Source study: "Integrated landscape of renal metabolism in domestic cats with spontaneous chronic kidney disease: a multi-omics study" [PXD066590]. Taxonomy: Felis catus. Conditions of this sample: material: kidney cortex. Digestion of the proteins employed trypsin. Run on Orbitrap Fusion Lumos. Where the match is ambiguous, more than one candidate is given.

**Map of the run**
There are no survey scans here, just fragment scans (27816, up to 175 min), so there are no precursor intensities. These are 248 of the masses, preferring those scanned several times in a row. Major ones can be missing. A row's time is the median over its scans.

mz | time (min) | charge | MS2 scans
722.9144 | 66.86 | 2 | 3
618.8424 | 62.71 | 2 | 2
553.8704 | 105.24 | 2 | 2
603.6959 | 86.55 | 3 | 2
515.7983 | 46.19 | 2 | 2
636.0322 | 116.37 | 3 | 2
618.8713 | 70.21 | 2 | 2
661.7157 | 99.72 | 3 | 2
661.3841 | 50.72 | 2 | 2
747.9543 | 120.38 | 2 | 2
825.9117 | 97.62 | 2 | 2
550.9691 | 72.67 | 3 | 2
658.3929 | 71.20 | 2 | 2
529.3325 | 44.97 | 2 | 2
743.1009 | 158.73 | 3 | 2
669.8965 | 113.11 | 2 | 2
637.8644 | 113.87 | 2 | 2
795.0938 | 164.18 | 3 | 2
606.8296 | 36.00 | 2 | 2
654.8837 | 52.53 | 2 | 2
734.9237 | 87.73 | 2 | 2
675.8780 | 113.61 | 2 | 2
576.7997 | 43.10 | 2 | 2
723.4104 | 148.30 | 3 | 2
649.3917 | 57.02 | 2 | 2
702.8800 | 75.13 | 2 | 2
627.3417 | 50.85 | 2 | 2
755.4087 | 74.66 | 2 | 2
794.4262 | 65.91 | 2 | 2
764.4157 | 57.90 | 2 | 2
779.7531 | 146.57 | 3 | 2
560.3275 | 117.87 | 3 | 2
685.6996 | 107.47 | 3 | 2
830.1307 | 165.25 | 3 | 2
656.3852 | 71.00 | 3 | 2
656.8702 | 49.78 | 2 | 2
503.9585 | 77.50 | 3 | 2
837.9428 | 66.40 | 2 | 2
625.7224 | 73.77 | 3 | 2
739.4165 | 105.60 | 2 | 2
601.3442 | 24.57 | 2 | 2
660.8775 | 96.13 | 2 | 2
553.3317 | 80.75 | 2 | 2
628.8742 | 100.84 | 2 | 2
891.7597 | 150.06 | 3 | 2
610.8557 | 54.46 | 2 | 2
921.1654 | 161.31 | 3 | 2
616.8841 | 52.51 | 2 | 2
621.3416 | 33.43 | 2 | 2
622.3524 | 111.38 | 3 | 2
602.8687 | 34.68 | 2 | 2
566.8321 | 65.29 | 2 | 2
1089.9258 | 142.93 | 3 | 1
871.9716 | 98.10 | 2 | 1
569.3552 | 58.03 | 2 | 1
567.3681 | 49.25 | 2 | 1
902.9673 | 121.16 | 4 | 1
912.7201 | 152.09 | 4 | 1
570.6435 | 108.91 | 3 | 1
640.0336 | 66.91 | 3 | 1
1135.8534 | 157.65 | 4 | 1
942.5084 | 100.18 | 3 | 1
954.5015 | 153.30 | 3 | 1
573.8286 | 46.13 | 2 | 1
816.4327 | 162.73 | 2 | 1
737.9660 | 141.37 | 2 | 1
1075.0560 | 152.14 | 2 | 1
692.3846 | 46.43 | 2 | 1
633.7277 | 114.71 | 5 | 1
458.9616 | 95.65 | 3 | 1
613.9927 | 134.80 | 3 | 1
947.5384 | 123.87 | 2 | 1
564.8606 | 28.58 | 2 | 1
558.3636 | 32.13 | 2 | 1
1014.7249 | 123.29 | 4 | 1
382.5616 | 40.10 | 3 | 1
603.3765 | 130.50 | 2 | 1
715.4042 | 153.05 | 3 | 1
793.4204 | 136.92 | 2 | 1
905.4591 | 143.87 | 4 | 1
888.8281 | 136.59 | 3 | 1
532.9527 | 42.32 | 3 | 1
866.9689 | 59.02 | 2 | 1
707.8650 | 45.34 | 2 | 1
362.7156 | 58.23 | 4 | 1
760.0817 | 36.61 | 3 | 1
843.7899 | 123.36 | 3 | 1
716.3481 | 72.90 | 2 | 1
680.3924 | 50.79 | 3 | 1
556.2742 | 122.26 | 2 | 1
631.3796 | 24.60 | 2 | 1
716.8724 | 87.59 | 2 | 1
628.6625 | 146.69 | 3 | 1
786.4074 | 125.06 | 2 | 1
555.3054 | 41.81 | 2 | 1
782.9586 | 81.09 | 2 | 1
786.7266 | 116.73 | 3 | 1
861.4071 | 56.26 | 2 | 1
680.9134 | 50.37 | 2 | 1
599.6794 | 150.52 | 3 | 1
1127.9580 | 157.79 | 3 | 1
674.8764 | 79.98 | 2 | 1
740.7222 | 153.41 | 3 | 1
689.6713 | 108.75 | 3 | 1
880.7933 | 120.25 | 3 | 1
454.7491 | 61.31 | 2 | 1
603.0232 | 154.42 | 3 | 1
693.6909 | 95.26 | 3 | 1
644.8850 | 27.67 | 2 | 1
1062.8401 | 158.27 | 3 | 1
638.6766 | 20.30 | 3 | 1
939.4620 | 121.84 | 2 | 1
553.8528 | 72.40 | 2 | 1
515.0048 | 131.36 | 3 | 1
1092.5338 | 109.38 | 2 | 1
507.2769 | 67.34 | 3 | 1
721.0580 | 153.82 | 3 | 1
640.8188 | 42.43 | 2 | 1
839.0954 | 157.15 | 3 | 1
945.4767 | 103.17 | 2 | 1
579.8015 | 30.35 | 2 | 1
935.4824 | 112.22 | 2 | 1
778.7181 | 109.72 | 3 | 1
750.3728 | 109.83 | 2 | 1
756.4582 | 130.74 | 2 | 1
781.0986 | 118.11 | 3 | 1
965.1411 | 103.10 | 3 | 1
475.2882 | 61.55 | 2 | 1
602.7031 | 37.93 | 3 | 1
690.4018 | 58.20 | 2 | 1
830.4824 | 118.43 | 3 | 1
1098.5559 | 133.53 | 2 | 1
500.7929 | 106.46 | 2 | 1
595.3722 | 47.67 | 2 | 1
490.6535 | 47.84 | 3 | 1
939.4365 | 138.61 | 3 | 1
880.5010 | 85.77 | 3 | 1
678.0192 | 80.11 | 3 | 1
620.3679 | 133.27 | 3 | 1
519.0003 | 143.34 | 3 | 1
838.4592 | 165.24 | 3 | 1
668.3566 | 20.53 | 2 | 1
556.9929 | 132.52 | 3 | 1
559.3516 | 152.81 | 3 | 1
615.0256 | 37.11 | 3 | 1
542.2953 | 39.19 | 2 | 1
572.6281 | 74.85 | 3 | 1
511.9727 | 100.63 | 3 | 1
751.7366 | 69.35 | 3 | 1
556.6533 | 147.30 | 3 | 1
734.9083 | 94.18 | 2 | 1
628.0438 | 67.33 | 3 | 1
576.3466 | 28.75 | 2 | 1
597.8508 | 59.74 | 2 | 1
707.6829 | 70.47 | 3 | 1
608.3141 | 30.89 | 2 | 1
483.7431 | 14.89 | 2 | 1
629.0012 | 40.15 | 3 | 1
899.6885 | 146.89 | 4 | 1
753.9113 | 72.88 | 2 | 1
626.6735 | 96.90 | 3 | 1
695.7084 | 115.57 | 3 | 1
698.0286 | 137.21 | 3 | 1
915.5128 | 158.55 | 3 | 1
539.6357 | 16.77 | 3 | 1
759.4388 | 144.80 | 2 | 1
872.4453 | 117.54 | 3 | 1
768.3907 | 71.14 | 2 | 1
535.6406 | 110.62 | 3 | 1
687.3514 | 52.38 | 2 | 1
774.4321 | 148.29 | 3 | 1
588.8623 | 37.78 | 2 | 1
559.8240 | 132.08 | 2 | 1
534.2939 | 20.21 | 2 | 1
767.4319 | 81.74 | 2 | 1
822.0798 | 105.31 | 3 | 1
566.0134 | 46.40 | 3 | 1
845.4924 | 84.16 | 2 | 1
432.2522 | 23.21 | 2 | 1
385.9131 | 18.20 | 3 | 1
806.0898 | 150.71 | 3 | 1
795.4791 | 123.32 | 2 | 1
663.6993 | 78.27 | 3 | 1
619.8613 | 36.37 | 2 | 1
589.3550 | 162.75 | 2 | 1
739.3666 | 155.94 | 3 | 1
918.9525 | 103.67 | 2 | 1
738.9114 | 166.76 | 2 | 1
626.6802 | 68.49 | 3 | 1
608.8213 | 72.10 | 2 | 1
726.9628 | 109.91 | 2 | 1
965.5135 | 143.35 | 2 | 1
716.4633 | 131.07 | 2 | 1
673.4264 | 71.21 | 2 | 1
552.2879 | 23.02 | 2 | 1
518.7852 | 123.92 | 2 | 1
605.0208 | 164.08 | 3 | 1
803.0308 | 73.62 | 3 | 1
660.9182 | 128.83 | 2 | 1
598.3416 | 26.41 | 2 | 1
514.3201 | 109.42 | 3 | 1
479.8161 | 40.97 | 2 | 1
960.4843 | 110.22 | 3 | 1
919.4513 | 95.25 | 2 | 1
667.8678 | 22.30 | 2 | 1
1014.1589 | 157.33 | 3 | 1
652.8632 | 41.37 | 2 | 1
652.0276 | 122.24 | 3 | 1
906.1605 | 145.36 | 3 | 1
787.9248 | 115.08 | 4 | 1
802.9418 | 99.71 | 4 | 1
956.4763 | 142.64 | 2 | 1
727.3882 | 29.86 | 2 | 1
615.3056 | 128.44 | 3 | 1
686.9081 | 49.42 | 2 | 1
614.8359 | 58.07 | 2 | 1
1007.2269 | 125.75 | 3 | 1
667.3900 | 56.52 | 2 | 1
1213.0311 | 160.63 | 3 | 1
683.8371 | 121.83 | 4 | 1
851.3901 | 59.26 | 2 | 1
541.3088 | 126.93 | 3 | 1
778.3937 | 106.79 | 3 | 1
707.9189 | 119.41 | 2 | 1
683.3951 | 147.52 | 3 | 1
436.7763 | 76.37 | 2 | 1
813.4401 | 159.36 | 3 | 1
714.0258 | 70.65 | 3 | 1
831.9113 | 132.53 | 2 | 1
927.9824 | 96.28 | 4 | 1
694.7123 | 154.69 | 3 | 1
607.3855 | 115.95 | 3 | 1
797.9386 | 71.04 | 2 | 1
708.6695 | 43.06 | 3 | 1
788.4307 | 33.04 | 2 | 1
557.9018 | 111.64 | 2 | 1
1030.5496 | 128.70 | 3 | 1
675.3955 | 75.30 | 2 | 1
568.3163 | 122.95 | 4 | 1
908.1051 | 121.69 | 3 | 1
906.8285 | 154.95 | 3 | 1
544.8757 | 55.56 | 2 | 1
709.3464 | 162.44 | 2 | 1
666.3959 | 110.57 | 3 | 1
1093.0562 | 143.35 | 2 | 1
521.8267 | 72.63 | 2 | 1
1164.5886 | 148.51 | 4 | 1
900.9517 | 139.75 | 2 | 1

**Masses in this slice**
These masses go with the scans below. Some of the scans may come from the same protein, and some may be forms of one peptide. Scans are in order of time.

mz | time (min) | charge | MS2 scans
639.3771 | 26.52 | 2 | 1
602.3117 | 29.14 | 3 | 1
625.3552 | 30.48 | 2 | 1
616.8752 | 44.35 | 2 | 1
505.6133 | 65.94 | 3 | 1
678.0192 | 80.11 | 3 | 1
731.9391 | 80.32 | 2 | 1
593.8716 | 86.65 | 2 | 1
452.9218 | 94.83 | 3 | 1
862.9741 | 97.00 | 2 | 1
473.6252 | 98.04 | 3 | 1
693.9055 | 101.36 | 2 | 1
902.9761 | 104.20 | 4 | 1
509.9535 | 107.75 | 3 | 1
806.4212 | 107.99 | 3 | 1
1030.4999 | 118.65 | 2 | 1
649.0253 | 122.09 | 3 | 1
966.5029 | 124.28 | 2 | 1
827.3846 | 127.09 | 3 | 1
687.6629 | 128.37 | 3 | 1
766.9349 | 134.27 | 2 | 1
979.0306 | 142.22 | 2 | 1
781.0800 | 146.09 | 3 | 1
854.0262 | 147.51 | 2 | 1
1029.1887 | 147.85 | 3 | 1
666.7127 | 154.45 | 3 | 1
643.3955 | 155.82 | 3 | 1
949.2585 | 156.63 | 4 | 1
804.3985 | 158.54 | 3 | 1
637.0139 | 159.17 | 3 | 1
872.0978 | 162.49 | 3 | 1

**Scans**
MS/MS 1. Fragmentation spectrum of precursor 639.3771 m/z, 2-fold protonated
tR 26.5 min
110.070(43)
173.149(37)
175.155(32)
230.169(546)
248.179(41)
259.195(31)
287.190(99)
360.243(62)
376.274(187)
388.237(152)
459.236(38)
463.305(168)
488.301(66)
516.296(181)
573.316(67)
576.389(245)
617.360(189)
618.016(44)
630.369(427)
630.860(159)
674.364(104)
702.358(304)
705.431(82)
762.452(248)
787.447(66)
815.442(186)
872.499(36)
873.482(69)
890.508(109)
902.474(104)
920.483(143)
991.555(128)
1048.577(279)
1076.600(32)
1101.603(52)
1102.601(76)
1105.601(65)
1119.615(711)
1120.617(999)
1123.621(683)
Fragment matches:
376.27	y1
463.31	y2
576.39	y3
705.43	y4
762.45	y5
890.51	y6
991.56	y7
287.19	b1
388.24	b2
516.30	b3
573.32	b4
702.36	b5
815.44	b6
902.47	b7
872.50	y6-18
873.48	y6-17
259.20	a1
360.24	a2
488.30	a3
674.36	a5
787.45	a6
630.37	parent-18^2
630.86	parent-17^2
230.17	tag ion
Peptide: (tmt)-GTQGELSK(tmt)
Confidence in the match: 0.99
Protein: D-lactate dehydrogenase (cytochrome) (LDHD, A0ABI7W2A6)

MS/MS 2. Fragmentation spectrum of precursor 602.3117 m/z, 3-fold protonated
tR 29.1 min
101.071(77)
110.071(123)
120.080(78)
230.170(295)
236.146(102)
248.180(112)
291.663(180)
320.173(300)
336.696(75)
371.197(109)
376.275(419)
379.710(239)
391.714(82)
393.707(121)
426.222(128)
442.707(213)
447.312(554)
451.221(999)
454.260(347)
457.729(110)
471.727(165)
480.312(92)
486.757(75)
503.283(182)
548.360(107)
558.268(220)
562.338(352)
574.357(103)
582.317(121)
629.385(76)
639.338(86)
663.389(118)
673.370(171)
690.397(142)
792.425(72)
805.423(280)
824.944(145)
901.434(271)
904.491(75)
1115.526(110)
Fragment matches:
376.28	y1
447.31	y2
562.34	y3
690.40	y4
805.42	y5
904.49	y6
454.26	b2
582.32	b3
291.66	b3^2
639.34	b4
320.17	b4^2
393.71	b5^2
901.43	b6
451.22	b6^2
1115.53	b8
558.27	b8^2
673.37	y4-17
336.70	y4-18^2
442.71	b6-17^2
101.07	immonium Q
110.07	immonium H
120.08	immonium F
230.17	tag ion
Peptide: (tmt)-SHQGFDVDQDAK(tmt)
Confidence in the match: 0.99
Protein: Annexin (ANXA13, A0ABI7YC11)

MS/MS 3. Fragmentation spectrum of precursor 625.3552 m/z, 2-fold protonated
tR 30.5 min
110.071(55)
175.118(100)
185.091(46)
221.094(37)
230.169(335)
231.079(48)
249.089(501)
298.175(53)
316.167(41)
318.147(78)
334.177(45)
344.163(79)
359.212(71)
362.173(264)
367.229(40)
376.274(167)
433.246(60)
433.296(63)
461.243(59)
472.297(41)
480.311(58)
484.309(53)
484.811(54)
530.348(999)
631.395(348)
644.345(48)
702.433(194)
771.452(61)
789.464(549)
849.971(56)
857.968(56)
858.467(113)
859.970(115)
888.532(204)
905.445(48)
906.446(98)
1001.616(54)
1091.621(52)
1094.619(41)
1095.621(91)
Fragment matches:
376.27	y1
433.30	y2
530.35	y3
631.40	y4
702.43	y5
789.46	y6
888.53	y7
1001.62	y8
249.09	b2
362.17	b3
461.24	b4
771.45	y6-18
185.09	b2-64
231.08	b2-18
298.18	b3-64
344.16	b3-18
221.09	a2
334.18	a3
433.25	a4
230.17	tag ion
Peptide: M(ox)TLVSATPGK(tmt)
Confidence in the match: 0.99
Protein: Thioesterase domain-containing protein (ACOT13, A0ABI7ZDU6)

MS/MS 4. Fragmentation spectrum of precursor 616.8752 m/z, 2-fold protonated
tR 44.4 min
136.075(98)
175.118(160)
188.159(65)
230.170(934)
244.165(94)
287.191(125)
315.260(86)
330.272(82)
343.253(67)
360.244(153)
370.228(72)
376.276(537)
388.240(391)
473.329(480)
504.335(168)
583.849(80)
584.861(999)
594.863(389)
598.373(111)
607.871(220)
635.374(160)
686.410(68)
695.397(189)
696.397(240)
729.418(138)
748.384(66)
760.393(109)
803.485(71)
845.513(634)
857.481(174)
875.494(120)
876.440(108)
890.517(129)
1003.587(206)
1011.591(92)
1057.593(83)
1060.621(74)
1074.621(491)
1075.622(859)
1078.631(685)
Fragment matches:
376.28	y1
504.34	y2
635.37	y3
845.51	y5
287.19	b1
388.24	b2
598.37	b4
729.42	b5
857.48	b6
370.23	b2-18
360.24	a2
607.87	parent-18^2
230.17	tag ion
Peptide: (tmt)-GTPLMQK(tmt)
Confidence in the match: 0.98
Protein: Catenin delta 1 (CTNND1, A0ABI8A073)

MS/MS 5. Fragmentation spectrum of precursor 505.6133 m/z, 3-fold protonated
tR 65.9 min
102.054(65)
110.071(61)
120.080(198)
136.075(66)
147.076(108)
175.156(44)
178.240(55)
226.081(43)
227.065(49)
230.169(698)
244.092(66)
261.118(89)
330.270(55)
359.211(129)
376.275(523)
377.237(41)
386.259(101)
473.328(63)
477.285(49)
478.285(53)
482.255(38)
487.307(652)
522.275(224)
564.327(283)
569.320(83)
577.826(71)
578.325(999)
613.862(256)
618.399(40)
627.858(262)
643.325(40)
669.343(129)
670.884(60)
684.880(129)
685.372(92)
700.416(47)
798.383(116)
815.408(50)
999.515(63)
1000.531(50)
Fragment matches:
147.08	y1
261.12	y2
359.21	b1
522.28	b2
669.34	b3
798.38	b4
578.33	b5^2
627.86	b6^2
684.88	b7^2
244.09	y2-17
700.42	y4-17
569.32	b5-18^2
487.31	EK(tmt) internal
102.05	immonium E
120.08	immonium F
136.08	immonium Y
230.17	tag ion
Peptide: (tmt)-EYFEK(tmt)VNQ
Confidence in the match: 0.99
Protein: Thioredoxin-dependent peroxide reductase, mitochondrial (PRDX3, A0ABI7WRS3)

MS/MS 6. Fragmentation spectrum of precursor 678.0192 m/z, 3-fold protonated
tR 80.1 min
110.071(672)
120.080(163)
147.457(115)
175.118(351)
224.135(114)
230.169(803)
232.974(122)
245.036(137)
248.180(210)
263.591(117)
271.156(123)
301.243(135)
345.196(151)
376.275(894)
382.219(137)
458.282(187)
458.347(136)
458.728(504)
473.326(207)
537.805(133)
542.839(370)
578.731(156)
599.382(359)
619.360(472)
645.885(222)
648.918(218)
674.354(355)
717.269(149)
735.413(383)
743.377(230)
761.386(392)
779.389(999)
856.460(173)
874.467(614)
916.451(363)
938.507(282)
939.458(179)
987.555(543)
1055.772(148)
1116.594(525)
Fragment matches:
376.28	y1
619.36	y3
779.39	y4
916.45	y5
458.73	y5^2
345.20	b1
458.28	b2
674.35	b4
761.39	b5
874.47	b6
987.56	b7
1116.59	b8
743.38	b5-18
856.46	b6-18
110.07	immonium H
230.17	tag ion
Peptide: (tmt)-DITDSLIEHC(cam)QDK(tmt)
Confidence in the match: 0.99
Protein: Cytochrome P450 1A1 (CYP1A1, Q5KQT7)

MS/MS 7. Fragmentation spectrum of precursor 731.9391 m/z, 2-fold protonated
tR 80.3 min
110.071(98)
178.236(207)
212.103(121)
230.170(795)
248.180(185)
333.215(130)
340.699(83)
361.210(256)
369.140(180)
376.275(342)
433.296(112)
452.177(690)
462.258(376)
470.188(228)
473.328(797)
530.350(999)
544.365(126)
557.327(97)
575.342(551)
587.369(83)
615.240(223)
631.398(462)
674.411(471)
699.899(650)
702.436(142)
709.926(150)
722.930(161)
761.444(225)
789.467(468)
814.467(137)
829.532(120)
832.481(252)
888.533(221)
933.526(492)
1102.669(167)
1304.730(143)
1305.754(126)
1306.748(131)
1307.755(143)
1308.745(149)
Compared with scan 3, this peptide measures about 213.17 Da heavier. Recurring here: that scan's y1, y2, y3, y4, y5, y6 and y7. Moved by the same mass: scan 3's b2 to 462.26, b3 to 575.34, b4 to 674.41.
Fragment matches:
376.28	y1
433.30	y2
530.35	y3
631.40	y4
702.44	y5
789.47	y6
888.53	y7
1102.67	y9
361.21	b1
462.26	b2
575.34	b3
674.41	b4
761.44	b5
832.48	b6
933.53	b7
557.33	b3-18
814.47	b6-18
333.22	a1
722.93	parent-18^2
230.17	tag ion
Peptide: (tmt)-MTLVSATPGK(tmt)
Confidence in the match: 0.99
Protein: Thioesterase domain-containing protein (ACOT13, A0ABI7ZDU6)

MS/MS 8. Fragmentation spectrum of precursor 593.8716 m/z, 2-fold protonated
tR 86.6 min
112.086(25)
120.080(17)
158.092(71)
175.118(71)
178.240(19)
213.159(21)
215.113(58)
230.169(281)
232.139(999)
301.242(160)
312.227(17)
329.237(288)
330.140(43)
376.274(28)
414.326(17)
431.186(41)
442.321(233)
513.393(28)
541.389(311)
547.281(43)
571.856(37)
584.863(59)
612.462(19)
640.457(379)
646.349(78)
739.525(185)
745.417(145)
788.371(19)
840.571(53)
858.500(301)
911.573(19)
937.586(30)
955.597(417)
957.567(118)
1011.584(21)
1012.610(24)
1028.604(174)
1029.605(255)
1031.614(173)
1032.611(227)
Fragment matches:
175.12	y1
232.14	y2
547.28	y5
646.35	y6
745.42	y7
858.50	y8
329.24	b1
442.32	b2
541.39	b3
640.46	b4
739.53	b5
840.57	b6
955.60	b7
1012.61	b8
158.09	y1-17
215.11	y2-17
330.14	y3-17
431.19	y4-17
937.59	b7-18
301.24	a1
414.33	a2
513.39	a3
612.46	a4
584.86	parent-18^2
213.16	LV internal
312.23	LVV internal
112.09	immonium R-17
230.17	tag ion
Peptide: (tmt)-VLVVVTDGR
Confidence in the match: 0.99
Protein: Collagen type XII alpha 1 chain (COL12A1, A0ABI7XGY5)

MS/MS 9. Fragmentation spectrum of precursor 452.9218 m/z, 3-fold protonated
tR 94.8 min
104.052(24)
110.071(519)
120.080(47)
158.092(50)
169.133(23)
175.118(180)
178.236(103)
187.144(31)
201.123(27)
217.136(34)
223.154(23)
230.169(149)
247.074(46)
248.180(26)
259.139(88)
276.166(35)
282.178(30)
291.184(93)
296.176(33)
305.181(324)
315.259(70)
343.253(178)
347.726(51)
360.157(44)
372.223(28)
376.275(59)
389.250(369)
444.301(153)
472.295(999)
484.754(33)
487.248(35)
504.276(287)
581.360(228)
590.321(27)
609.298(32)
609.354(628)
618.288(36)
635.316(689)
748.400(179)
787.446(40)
Fragment matches:
175.12	y1
276.17	y2
389.25	y3
504.28	y4
635.32	y5
748.40	y6
343.25	b1
472.30	b2
609.35	b3
305.18	b3^2
484.75	b6^2
158.09	y1-17
259.14	y2-17
372.22	y3-17
487.25	y4-17
618.29	y5-17
296.18	b3-18^2
315.26	a1
444.30	a2
581.36	a3
247.07	MD internal
360.16	IMD internal
104.05	immonium M
110.07	immonium H
230.17	tag ion
Peptide: (tmt)-LEHIMDLTR
Confidence in the match: 0.99
Protein: AAA+ ATPase domain-containing protein (DYNC1H1, A0ABI7XU61)

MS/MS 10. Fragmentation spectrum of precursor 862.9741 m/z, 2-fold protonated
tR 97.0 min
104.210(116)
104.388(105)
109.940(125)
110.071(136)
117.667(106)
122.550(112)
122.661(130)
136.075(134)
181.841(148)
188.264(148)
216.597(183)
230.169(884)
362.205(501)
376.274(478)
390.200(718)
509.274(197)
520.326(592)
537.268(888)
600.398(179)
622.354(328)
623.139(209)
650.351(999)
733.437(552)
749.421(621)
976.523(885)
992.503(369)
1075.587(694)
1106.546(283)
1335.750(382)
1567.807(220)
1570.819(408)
Fragment matches:
376.27	y1
520.33	y3
733.44	y5
976.52	y8
1075.59	y9
1335.75	y11
390.20	b1
537.27	b2
650.35	b3
749.42	b4
992.50	b7
1106.55	b8
362.21	a1
509.27	a2
622.35	a3
230.17	tag ion
Peptide: (tmt)-C(cam)FIVGADNVGSK(tmt)
Confidence in the match: 0.99
Protein: Large ribosomal subunit protein uL10 (RPLP0, A0ABI7ZXW2)

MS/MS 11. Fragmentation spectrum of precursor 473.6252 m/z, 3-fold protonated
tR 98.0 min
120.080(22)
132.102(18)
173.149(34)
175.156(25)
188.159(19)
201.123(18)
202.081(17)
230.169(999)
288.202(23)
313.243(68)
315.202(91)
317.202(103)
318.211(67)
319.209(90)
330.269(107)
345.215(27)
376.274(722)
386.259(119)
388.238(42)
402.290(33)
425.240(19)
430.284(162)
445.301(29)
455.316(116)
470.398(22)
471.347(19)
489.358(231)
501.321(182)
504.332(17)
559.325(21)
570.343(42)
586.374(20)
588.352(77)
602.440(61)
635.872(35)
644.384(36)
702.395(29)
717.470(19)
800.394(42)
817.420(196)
Fragment matches:
132.10	y1
489.36	y2
602.44	y3
717.47	y4
317.20	b1
430.28	b2
501.32	b3
588.35	b4
702.40	b5
817.42	b6
644.38	b8^2
471.35	y2-18
570.34	b4-18
800.39	b6-17
635.87	b8-17^2
402.29	a2
586.37	DLK(tmt) internal
230.17	tag ion
Peptide: (tmt)-SLASNDLK(tmt)L
Confidence in the match: 0.99
Protein: 3-hydroxyisobutyryl-CoA hydrolase (HIBCH, A0ABI7ZCK7)

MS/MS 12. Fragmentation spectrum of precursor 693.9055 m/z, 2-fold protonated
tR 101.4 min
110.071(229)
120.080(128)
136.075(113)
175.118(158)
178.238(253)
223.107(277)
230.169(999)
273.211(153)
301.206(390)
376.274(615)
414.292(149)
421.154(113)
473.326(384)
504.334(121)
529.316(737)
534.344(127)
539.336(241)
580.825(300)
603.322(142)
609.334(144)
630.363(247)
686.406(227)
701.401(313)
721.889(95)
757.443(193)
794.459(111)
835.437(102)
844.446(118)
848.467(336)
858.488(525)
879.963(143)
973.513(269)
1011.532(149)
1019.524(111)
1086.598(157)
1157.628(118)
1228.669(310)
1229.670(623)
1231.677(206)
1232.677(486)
Fragment matches:
376.27	y1
539.34	y2
686.41	y3
757.44	y4
858.49	y5
973.51	y6
1086.60	y7
301.21	b1
414.29	b2
529.32	b3
630.36	b4
701.40	b5
848.47	b6
1011.53	b7
273.21	a1
120.08	immonium F
136.08	immonium Y
230.17	tag ion
Peptide: (tmt)-ALDTAFYK(tmt)
Confidence in the match: 0.99
Protein: TROVE domain-containing protein (RO60, A0ABI7Y3N1)

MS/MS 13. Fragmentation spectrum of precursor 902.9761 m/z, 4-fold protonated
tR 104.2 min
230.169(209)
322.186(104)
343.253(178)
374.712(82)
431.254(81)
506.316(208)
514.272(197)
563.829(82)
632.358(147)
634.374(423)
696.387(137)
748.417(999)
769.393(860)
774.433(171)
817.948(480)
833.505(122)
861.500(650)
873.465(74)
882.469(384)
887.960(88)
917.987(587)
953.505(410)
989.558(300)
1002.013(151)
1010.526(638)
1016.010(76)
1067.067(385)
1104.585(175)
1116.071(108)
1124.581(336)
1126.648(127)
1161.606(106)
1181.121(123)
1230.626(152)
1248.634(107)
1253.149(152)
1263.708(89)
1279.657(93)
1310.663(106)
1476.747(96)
Fragment matches:
514.27	y5
769.39	y8
1126.65	y9
563.83	y9^2
1263.71	y10
632.36	y10^2
696.39	y11^2
774.43	y13^2
817.95	y14^2
882.47	y15^2
917.99	y16^2
953.51	y17^2
1010.53	y18^2
1067.07	y19^2
1124.58	y20^2
1181.12	y21^2
1253.15	y23^2
1310.66	y24^2
343.25	b1
506.32	b2
634.37	b3
748.42	b4
861.50	b5
989.56	b6
1104.59	b7
1161.61	b8
1248.63	b9
1476.75	b11
873.47	y15-18^2
1002.01	y18-17^2
1116.07	y20-17^2
1230.63	b9-18
833.51	a5
230.17	tag ion
Peptide: (tmt)-IYQNIQDGSLDLNAAESGVQHK(tmt)PSAPQGGR
Confidence in the match: 0.99
Protein: Ras-related protein Rab-14 (A0ABI7X389)

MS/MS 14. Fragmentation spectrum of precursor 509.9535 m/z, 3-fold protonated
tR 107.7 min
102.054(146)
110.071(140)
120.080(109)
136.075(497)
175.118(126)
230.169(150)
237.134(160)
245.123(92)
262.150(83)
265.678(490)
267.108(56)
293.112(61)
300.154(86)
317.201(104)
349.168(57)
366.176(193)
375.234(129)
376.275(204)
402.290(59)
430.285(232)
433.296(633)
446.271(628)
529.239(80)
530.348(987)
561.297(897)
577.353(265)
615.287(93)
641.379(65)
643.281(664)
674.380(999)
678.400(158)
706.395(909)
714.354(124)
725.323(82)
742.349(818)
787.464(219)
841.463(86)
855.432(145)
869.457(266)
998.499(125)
Fragment matches:
376.28	y1
433.30	y2
530.35	y3
265.68	y3^2
317.20	b1
430.29	b2
577.35	b3
706.40	b4
869.46	b5
998.50	b6
641.38	y4-18
402.29	a2
678.40	a4
841.46	a5
293.11	EY internal
102.05	immonium E
120.08	immonium F
136.08	immonium Y
230.17	tag ion
Peptide: (tmt)-SIFEYEPGK(tmt)
Confidence in the match: 0.99
Protein: Sorbin and SH3 domain containing 2 (SORBS2, A0ABI7X4B2)

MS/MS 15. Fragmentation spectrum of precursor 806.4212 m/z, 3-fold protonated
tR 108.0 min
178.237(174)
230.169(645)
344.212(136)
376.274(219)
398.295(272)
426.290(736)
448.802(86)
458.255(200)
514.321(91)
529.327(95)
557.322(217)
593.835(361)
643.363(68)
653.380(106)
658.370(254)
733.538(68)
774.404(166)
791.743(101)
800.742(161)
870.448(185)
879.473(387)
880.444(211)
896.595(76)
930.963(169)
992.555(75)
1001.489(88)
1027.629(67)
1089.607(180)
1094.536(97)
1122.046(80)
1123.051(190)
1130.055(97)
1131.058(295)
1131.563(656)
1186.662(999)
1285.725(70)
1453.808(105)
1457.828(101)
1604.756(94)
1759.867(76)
Fragment matches:
376.27	y1
733.54	y2
896.60	y3
448.80	y3^2
1027.63	y4
514.32	y4^2
1285.73	y6
643.36	y6^2
774.40	y8^2
1759.87	y10
880.44	y10^2
930.96	y11^2
344.21	b1
458.26	b2
557.32	b3
658.37	b4
870.45	b6
1001.49	b7
529.33	a3
800.74	parent-17^3
230.17	tag ion
Peptide: (tmt)-NNVTPDMMEEMYK(tmt)K(tmt)
Confidence in the match: 0.99
Protein: Large ribosomal subunit protein uL18 (RPL5, A0ABI7XNL3)

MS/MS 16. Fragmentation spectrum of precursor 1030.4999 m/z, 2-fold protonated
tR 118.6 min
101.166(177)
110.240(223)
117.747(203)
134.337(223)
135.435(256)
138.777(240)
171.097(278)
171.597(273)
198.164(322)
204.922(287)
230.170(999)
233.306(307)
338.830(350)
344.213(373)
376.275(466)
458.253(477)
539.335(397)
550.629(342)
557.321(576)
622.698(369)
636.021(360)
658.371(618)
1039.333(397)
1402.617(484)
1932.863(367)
Against scan 15, the neutral mass is about 357.26 Da lighter. Recurring here: scan 15's b1, b2, b3, b4 and y1. Moved by the same mass: scan 15's y3 to 539.34 (y2 here), y10 to 1402.62 (y9 here).
Fragment matches:
376.28	y1
539.34	y2
1402.62	y9
344.21	b1
458.25	b2
557.32	b3
658.37	b4
230.17	tag ion
Peptide: (tmt)-NNVTPDMMEEMYK(tmt)
Confidence in the match: 0.99
Protein: Large ribosomal subunit protein uL18 (RPL5, A0ABI7XNL3)

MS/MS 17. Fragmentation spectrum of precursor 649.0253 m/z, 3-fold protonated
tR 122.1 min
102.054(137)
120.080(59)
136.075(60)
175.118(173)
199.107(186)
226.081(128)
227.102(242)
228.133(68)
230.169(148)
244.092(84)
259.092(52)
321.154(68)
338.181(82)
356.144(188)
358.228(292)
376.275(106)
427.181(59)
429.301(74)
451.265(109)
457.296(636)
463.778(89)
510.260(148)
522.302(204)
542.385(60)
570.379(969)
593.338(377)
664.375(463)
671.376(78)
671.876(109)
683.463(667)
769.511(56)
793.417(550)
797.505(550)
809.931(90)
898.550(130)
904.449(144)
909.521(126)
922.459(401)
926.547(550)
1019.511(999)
Fragment matches:
175.12	y1
338.18	y2
451.27	y3
522.30	y4
593.34	y5
664.38	y6
793.42	y7
922.46	y8
1019.51	y9
510.26	y9^2
358.23	b1
457.30	b2
570.38	b3
683.46	b4
797.51	b5
926.55	b6
321.15	y2-17
904.45	y8-18
909.52	b6-17
429.30	a2
542.39	a3
769.51	a5
898.55	a6
199.11	EP-28 internal
226.08	NE-18 internal
227.10	EP internal
228.13	LN internal
244.09	NE internal
259.09	EE internal
356.14	EPE internal
427.18	PEEA internal
102.05	immonium E
136.08	immonium Y
230.17	tag ion
Peptide: (tmt)-QVLLNEPEEAAALYR
Confidence in the match: 0.99
Protein: Acylamino-acid-releasing enzyme (RNF123, A0ABI7ZM50)

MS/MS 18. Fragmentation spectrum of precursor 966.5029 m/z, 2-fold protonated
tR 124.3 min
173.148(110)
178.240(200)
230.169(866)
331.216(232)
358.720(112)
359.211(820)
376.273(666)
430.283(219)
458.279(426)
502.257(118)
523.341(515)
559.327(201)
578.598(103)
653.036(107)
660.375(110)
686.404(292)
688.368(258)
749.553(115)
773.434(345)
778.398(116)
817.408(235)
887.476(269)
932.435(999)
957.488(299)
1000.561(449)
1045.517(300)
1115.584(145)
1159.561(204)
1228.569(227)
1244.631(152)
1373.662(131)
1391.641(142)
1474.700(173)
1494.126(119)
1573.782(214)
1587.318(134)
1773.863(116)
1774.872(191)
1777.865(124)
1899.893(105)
Fragment matches:
376.27	y1
523.34	y2
686.40	y3
773.43	y4
887.48	y5
1000.56	y6
1115.58	y7
1244.63	y8
1373.66	y9
1573.78	y11
359.21	b1
458.28	b2
559.33	b3
688.37	b4
817.41	b5
932.44	b6
1045.52	b7
1159.56	b8
778.40	y11-18^2
1391.64	b10-18
331.22	a1
430.28	a2
660.38	a4
957.49	parent-18^2
230.17	tag ion
Peptide: (tmt)-EVTEEDLNSYFK(tmt)
Confidence in the match: 0.99
Protein: 3-hydroxyisobutyryl-CoA hydrolase (HIBCH, A0ABI7ZCK7)

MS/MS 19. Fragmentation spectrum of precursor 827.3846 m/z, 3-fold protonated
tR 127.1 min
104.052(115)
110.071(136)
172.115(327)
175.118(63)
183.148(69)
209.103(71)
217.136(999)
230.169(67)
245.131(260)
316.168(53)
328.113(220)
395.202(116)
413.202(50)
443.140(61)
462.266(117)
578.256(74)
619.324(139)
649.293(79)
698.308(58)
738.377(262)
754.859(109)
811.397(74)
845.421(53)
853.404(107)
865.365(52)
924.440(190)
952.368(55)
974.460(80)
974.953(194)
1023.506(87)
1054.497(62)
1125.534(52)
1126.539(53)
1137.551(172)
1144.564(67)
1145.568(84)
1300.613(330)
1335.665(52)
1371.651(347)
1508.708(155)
Fragment matches:
175.12	y1
462.27	y4
738.38	y6
853.40	y7
924.44	y8
1023.51	y9
1137.55	y10
1300.61	y11
1371.65	y12
1508.71	y13
754.86	y13^2
811.40	y14^2
974.95	y17^2
245.13	b2
316.17	b3
217.14	a2
209.10	HA internal
328.11	DPD internal
443.14	DPDD internal
578.26	PDDIH internal
649.29	PDDIHA internal
104.05	immonium M
110.07	immonium H
Peptide: MIATDPDDIHAYNVADFESLSR
Confidence in the match: 0.99
Protein: Collagen type XII alpha 1 chain (COL12A1, A0ABI7XGY5)

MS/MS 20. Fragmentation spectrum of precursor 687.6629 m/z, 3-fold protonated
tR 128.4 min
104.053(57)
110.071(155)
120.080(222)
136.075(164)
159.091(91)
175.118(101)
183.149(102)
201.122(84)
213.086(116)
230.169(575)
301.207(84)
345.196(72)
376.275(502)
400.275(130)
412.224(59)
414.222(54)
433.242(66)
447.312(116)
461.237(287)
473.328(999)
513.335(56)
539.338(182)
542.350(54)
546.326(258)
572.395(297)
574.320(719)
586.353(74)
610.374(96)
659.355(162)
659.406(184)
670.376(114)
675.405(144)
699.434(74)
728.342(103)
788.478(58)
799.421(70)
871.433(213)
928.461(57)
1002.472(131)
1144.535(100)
Against scan 16, the neutral mass is about 0.98 Da heavier. Shared peaks include that scan's y1 and y2. Moved by the same mass: scan 16's b1 to 345.20, b4 to 659.36.
Fragment matches:
376.28	y1
539.34	y2
670.38	y3
799.42	y4
928.46	y5
345.20	b1
659.36	b4
871.43	b6
1002.47	b7
104.05	immonium M
136.08	immonium Y
230.17	tag ion
Peptide: (tmt)-N(deam)NVTPDMMEEMYK(tmt)
Confidence in the match: 0.95
Protein: Large ribosomal subunit protein uL18 (RPL5, A0ABI7XNL3)

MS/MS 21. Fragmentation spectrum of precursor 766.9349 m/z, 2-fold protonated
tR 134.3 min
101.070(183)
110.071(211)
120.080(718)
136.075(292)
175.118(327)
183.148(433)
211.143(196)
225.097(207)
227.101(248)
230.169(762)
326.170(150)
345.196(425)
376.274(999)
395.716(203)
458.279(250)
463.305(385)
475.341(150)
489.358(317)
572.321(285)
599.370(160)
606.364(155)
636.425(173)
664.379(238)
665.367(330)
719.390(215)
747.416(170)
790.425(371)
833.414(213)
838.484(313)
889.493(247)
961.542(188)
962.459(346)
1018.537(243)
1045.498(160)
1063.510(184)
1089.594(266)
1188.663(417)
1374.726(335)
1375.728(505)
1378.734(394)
Fragment matches:
175.12	y1
961.54	y8
1089.59	y9
1188.66	y10
345.20	b1
572.32	b3
719.39	b4
790.43	b5
889.49	b6
1018.54	b7
101.07	immonium Q
120.08	immonium F
230.17	tag ion
Peptide: (tmt)-DVQFAVEQVLR
Confidence in the match: 0.99
Protein: Acylamino-acid-releasing enzyme (RNF123, A0ABI7ZM50)

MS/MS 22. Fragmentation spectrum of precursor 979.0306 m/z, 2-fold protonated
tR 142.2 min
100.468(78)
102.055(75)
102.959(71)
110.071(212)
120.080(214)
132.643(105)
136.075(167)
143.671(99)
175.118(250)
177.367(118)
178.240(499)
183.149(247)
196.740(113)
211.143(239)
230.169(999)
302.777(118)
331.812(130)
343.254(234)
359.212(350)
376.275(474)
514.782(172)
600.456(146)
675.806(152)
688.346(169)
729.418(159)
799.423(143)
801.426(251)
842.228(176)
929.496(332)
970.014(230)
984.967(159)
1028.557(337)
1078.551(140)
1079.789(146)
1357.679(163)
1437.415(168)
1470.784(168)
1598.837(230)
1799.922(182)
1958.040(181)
Fragment matches:
175.12	y1
729.42	y7
514.78	y10^2
1598.84	y16
359.21	b1
688.35	b5
801.43	b6
929.50	b7
1028.56	b8
1357.68	b11
1470.78	b12
970.01	parent-18^2
102.06	immonium E
230.17	tag ion
Peptide: (tmt)-EQGSGLQVAEELVAAAR
Confidence in the match: 0.99
Protein: PPM-type phosphatase domain-containing protein (PPM1F, A0ABI8A8B7)

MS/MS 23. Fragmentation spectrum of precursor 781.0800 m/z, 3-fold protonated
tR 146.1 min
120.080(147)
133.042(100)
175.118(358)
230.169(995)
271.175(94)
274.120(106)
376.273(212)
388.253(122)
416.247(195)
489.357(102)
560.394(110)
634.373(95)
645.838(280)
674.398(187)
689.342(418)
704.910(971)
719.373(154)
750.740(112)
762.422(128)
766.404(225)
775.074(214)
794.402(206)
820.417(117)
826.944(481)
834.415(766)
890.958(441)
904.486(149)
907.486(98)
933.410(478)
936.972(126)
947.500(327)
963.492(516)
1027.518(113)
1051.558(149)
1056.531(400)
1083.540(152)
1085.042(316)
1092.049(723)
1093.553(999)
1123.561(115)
Fragment matches:
175.12	y1
674.40	y5
904.49	y7
1051.56	y8
704.91	y9^2
762.42	y10^2
826.94	y11^2
963.49	y14^2
416.25	b1
689.34	b4
933.41	b6
645.84	b7^2
719.37	b8^2
834.42	b10^2
890.96	b11^2
947.50	b12^2
1027.52	b13^2
271.18	y2-17
388.25	a1
775.07	parent-18^3
274.12	LC(cam) internal
120.08	immonium F
133.04	immonium C(cam)
230.17	tag ion
Peptide: (tmt)-WGTDEDK(tmt)FTEILC(cam)LR
Confidence in the match: 0.99
Protein: Annexin (ANXA3, A0ABI7ZDA7)

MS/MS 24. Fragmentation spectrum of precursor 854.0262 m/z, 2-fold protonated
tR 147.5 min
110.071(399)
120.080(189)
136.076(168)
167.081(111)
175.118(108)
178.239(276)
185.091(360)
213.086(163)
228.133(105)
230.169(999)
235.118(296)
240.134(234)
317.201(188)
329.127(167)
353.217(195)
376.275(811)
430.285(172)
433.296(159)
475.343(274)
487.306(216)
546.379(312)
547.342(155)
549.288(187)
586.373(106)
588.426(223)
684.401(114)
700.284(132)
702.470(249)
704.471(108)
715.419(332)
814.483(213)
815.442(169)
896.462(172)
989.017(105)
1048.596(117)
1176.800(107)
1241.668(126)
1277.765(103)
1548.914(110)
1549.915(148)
Fragment matches:
376.28	y1
546.38	y3
1277.77	y10
317.20	b1
430.29	b2
487.31	b3
586.37	b4
715.42	b5
814.48	b6
120.08	immonium F
230.17	tag ion
Peptide: (tmt)-SIGVEVFSLGIK(tmt)
Confidence in the match: 0.99
Protein: Collagen type XII alpha 1 chain (COL12A1, A0ABI7XGY5)

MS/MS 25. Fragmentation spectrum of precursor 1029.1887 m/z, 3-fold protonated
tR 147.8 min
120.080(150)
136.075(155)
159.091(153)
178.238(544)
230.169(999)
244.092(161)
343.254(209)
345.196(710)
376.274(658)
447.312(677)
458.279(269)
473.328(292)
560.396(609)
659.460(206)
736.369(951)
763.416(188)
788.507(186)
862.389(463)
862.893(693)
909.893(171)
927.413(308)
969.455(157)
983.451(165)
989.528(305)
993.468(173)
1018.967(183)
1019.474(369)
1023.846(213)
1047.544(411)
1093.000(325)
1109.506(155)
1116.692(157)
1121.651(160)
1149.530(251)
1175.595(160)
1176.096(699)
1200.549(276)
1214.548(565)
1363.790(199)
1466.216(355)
Fragment matches:
376.27	y1
447.31	y2
560.40	y3
659.46	y4
788.51	y5
989.53	y15^2
1175.60	y19^2
345.20	b1
458.28	b2
736.37	b4
993.47	b7
862.39	b13^2
983.45	b15^2
1018.97	b16^2
1149.53	b18^2
244.09	NE internal
120.08	immonium F
136.08	immonium Y
159.09	immonium W
230.17	tag ion
862.89	b13^2 isotope
1019.47	b16^2 isotope
Peptide: (tmt)-DLYDAGEDRWGTDELAFNEVLAK(tmt)
Confidence in the match: 0.99
Protein: Annexin (ANXA13, A0ABI7YC11)

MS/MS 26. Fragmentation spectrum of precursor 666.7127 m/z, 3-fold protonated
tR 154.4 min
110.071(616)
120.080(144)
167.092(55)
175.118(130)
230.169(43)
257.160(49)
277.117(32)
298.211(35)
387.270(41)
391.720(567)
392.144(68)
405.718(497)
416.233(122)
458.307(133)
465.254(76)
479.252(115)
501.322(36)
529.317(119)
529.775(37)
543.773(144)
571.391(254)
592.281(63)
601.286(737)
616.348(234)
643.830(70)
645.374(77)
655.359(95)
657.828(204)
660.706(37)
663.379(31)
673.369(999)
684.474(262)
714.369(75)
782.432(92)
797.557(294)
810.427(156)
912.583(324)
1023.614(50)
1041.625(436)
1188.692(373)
Fragment matches:
175.12	y1
387.27	y3
458.31	y4
571.39	y5
684.47	y6
797.56	y7
912.58	y8
1041.63	y9
1188.69	y10
663.38	y11^2
416.23	b2
529.32	b3
616.35	b4
673.37	b5
810.43	b6
405.72	b6^2
479.25	b7^2
543.77	b8^2
601.29	b9^2
657.83	b10^2
714.37	b11^2
257.16	y2-17
1023.61	y9-18
655.36	b5-18
592.28	b9-18^2
501.32	a3
645.37	a5
782.43	a6
660.71	parent-18^3
277.12	FE internal
298.21	LLA internal
392.14	FED internal
110.07	immonium H
120.08	immonium F
230.17	tag ion
Peptide: (tmt)-GELSGHFEDLLLAIVR
Confidence in the match: 0.99
Protein: Annexin (ANXA3, A0ABI7ZDA7)

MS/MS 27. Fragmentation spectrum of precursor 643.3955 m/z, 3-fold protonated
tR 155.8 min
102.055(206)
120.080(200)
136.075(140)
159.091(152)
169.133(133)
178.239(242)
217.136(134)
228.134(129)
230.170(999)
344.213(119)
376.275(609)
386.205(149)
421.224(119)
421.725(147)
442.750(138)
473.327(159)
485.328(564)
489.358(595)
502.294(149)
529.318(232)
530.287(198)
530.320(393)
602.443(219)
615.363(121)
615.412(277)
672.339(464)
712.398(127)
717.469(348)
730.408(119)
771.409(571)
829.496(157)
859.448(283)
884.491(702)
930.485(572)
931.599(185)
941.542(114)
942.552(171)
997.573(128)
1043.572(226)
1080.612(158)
Fragment matches:
376.28	y1
489.36	y2
602.44	y3
717.47	y4
931.60	y6
672.34	b4
771.41	b5
884.49	b6
997.57	b7
1080.61	b8-18
102.06	immonium E
230.17	tag ion
Peptide: (tmt)-ESPEVLLTLDILK(tmt)
Confidence in the match: 0.99
Protein: AAA+ ATPase domain-containing protein (DYNC1H1, A0ABI7XU61)

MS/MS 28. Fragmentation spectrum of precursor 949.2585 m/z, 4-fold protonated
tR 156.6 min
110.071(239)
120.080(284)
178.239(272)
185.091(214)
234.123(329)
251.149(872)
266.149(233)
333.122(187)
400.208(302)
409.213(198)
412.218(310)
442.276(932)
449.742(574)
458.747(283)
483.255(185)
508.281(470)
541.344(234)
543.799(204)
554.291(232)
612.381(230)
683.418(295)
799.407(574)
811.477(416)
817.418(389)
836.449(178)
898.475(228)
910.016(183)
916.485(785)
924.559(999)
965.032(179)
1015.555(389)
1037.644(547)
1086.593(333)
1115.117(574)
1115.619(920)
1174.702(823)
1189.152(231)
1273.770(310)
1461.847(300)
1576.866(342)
Fragment matches:
442.28	y4
541.34	y5
612.38	y6
683.42	y7
811.48	y8
924.56	y9
1037.64	y10
1174.70	y11
1273.77	y12
1461.85	y14
1576.87	y15
1115.12	y22^2
251.15	b2
817.42	b8
409.21	b8^2
916.49	b9
458.75	b9^2
1015.56	b10
508.28	b10^2
1086.59	b11
543.80	b11^2
965.03	y19-17^2
799.41	b8-18
400.21	b8-18^2
898.48	b9-18
449.74	b9-18^2
185.09	PS internal
266.15	PAP internal
333.12	ATC(cam) internal
412.22	PSVQ internal
483.26	PSVQA internal
554.29	PSVQAA internal
110.07	immonium H
120.08	immonium F
1115.62	y22^2 isotope
Peptide: LHPAPEATVVATC(cam)AFPSVQAAVDSTVHILQAAVPVAR
Confidence in the match: 0.90
Protein: D-lactate dehydrogenase (cytochrome) (LDHD, A0ABI7W2A6)

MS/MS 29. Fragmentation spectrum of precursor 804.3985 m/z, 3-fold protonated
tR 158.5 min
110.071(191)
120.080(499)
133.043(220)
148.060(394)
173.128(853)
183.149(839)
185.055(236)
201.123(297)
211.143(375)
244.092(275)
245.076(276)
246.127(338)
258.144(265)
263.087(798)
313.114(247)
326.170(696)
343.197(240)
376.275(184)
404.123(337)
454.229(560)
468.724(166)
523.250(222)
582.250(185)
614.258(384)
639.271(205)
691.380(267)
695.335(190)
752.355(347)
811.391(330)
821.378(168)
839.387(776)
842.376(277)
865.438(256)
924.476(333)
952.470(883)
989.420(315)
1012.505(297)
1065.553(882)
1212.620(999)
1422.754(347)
Fragment matches:
148.06	y1
263.09	y2
989.42	y8
201.12	b2
258.14	b3
839.39	b8
952.47	b9
1065.55	b10
1212.62	b11
1422.75	b13
245.08	y2-18
821.38	b8-18
173.13	a2
811.39	a8
924.48	a9
183.15	PI-28 internal
211.14	PI internal
244.09	DQ internal
326.17	PID internal
404.12	DQC(cam) internal
454.23	PIDQ internal
614.26	PIDQC(cam) internal
110.07	immonium H
120.08	immonium F
133.04	immonium C(cam)
Peptide: SLGLTDDHIIFPIPIDQC(cam)IDE
Confidence in the match: 0.90
Protein: Lipocalin/cytosolic fatty-acid binding domain-containing protein (A0ABI7YJ76)

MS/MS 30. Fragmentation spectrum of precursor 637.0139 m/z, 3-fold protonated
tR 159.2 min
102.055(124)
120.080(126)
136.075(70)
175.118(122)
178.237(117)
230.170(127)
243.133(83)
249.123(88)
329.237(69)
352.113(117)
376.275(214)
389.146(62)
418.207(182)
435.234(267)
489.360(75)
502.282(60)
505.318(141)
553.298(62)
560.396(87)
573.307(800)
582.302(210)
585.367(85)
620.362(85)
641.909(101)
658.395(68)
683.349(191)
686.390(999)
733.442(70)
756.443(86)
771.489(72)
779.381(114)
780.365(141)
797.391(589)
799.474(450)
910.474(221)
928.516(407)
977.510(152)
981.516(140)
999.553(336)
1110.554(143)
Fragment matches:
175.12	y1
435.23	y3
582.30	y4
683.35	y5
797.39	y6
910.47	y7
981.52	y8
1110.55	y9
329.24	b1
573.31	b3
686.39	b4
799.47	b5
928.52	b6
999.55	b7
418.21	y3-17
779.38	y6-18
780.37	y6-17
658.40	a4
243.13	IE internal
249.12	TF internal
102.06	immonium E
120.08	immonium F
136.08	immonium Y
230.17	tag ion
Peptide: (tmt)-VEDIIEAINTFPYR
Confidence in the match: 0.99
Protein: Collagen type XII alpha 1 chain (COL12A1, A0ABI7XGY5)

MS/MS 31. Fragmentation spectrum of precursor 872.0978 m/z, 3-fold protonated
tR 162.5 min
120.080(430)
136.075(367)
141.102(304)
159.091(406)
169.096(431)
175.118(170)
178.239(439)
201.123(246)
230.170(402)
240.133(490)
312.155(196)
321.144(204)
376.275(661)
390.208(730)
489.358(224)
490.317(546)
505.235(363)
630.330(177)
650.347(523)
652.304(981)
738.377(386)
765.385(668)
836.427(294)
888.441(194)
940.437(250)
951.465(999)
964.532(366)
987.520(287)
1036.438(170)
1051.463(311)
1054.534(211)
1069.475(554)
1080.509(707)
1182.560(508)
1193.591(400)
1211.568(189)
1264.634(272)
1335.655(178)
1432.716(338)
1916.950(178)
Fragment matches:
175.12	y1
390.21	y3
505.24	y4
652.30	y5
765.39	y6
951.47	y7
1080.51	y8
1193.59	y9
1264.63	y10
1335.66	y11
1432.72	y12
738.38	b7
940.44	b9
1069.48	b10
1182.56	b11
1051.46	b10-18
1211.57	b22-18^2
141.10	PA-28 internal
169.10	PA internal
201.12	LS internal
240.13	PAA internal
120.08	immonium F
159.09	immonium W
Peptide: GTHTLDLSDELPAALEWIFDSQR
Confidence in the match: 0.99
Protein: Galectin-3-binding protein (LGALS3BP, A0ABI7Y9R3)

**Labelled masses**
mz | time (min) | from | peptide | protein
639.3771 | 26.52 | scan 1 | (tmt)-GTQGELSK(tmt) | LDHD
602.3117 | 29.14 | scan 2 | (tmt)-SHQGFDVDQDAK(tmt) | ANXA13
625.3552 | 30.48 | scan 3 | M(ox)TLVSATPGK(tmt) | ACOT13
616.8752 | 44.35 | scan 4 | (tmt)-GTPLMQK(tmt) | CTNND1
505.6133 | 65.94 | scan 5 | (tmt)-EYFEK(tmt)VNQ | PRDX3
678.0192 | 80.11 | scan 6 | (tmt)-DITDSLIEHC(cam)QDK(tmt) | CYP1A1
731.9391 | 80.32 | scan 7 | (tmt)-MTLVSATPGK(tmt) | ACOT13
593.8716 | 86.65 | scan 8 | (tmt)-VLVVVTDGR | COL12A1
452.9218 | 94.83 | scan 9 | (tmt)-LEHIMDLTR | DYNC1H1
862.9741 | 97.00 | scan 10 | (tmt)-C(cam)FIVGADNVGSK(tmt) | RPLP0
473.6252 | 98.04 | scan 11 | (tmt)-SLASNDLK(tmt)L | HIBCH
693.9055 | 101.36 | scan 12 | (tmt)-ALDTAFYK(tmt) | RO60
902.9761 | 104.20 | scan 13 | (tmt)-IYQNIQDGSLDLNAAESGVQHK(tmt)PSAPQGGR | Ras-related protein Rab-14 (A0ABI7X389)
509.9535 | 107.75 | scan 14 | (tmt)-SIFEYEPGK(tmt) | SORBS2
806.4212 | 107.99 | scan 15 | (tmt)-NNVTPDMMEEMYK(tmt)K(tmt) | RPL5
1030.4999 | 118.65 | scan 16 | (tmt)-NNVTPDMMEEMYK(tmt) | RPL5
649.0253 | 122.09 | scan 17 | (tmt)-QVLLNEPEEAAALYR | RNF123
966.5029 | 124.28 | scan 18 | (tmt)-EVTEEDLNSYFK(tmt) | HIBCH
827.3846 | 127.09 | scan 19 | MIATDPDDIHAYNVADFESLSR | COL12A1
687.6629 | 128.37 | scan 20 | (tmt)-N(deam)NVTPDMMEEMYK(tmt) | RPL5
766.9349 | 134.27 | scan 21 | (tmt)-DVQFAVEQVLR | RNF123
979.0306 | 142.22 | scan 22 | (tmt)-EQGSGLQVAEELVAAAR | PPM1F
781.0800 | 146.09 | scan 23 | (tmt)-WGTDEDK(tmt)FTEILC(cam)LR | ANXA3
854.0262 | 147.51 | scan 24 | (tmt)-SIGVEVFSLGIK(tmt) | COL12A1
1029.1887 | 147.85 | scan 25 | (tmt)-DLYDAGEDRWGTDELAFNEVLAK(tmt) | ANXA13
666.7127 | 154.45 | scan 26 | (tmt)-GELSGHFEDLLLAIVR | ANXA3
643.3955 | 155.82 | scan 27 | (tmt)-ESPEVLLTLDILK(tmt) | DYNC1H1
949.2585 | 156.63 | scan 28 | LHPAPEATVVATC(cam)AFPSVQAAVDSTVHILQAAVPVAR | LDHD
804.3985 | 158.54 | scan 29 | SLGLTDDHIIFPIPIDQC(cam)IDE | Lipocalin/cytosolic fatty-acid binding domain-containing protein (A0ABI7YJ76)
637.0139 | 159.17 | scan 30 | (tmt)-VEDIIEAINTFPYR | COL12A1
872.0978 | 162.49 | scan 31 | GTHTLDLSDELPAALEWIFDSQR | LGALS3BP

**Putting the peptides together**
- Scans 1 and 28: 2 peptides of D-lactate dehydrogenase (cytochrome) (LDHD, A0ABI7W2A6). These scans cover residues 23-30 and 263-299 of its 508 residues.
- Scans 2 and 25: 2 peptides of Annexin (ANXA13, A0ABI7YC11). These scans cover residues 51-62 and 218-240 of its 357 residues.
- Scans 8, 19, 24 and 30: 4 peptides of Collagen type XII alpha 1 chain (COL12A1, A0ABI7XGY5). These scans cover residues 266-277, 500-513, 1345-1366 and 2427-2435 of its 3062 residues.
- Scans 9 and 27: 2 peptides of AAA+ ATPase domain-containing protein (DYNC1H1, A0ABI7XU61). These scans cover residues 293-305 and 2443-2451 of its 4447 residues.
- Scans 11 and 18: 2 peptides of 3-hydroxyisobutyryl-CoA hydrolase (HIBCH, A0ABI7ZCK7). These scans cover residues 398-418 of its 418 residues.
- Scans 15, 16 and 20: 2 peptides of Large ribosomal subunit protein uL18 (RPL5, A0ABI7XNL3). These scans cover residues 303-316 of its 371 residues.
- Scans 17 and 21: 2 peptides of Acylamino-acid-releasing enzyme (RNF123, A0ABI7ZM50). These scans cover residues 29-43 and 587-597 of its 757 residues.
- Scans 23 and 26: 2 peptides of Annexin (ANXA3, A0ABI7ZDA7). These scans cover residues 190-204 and 230-245 of its 336 residues.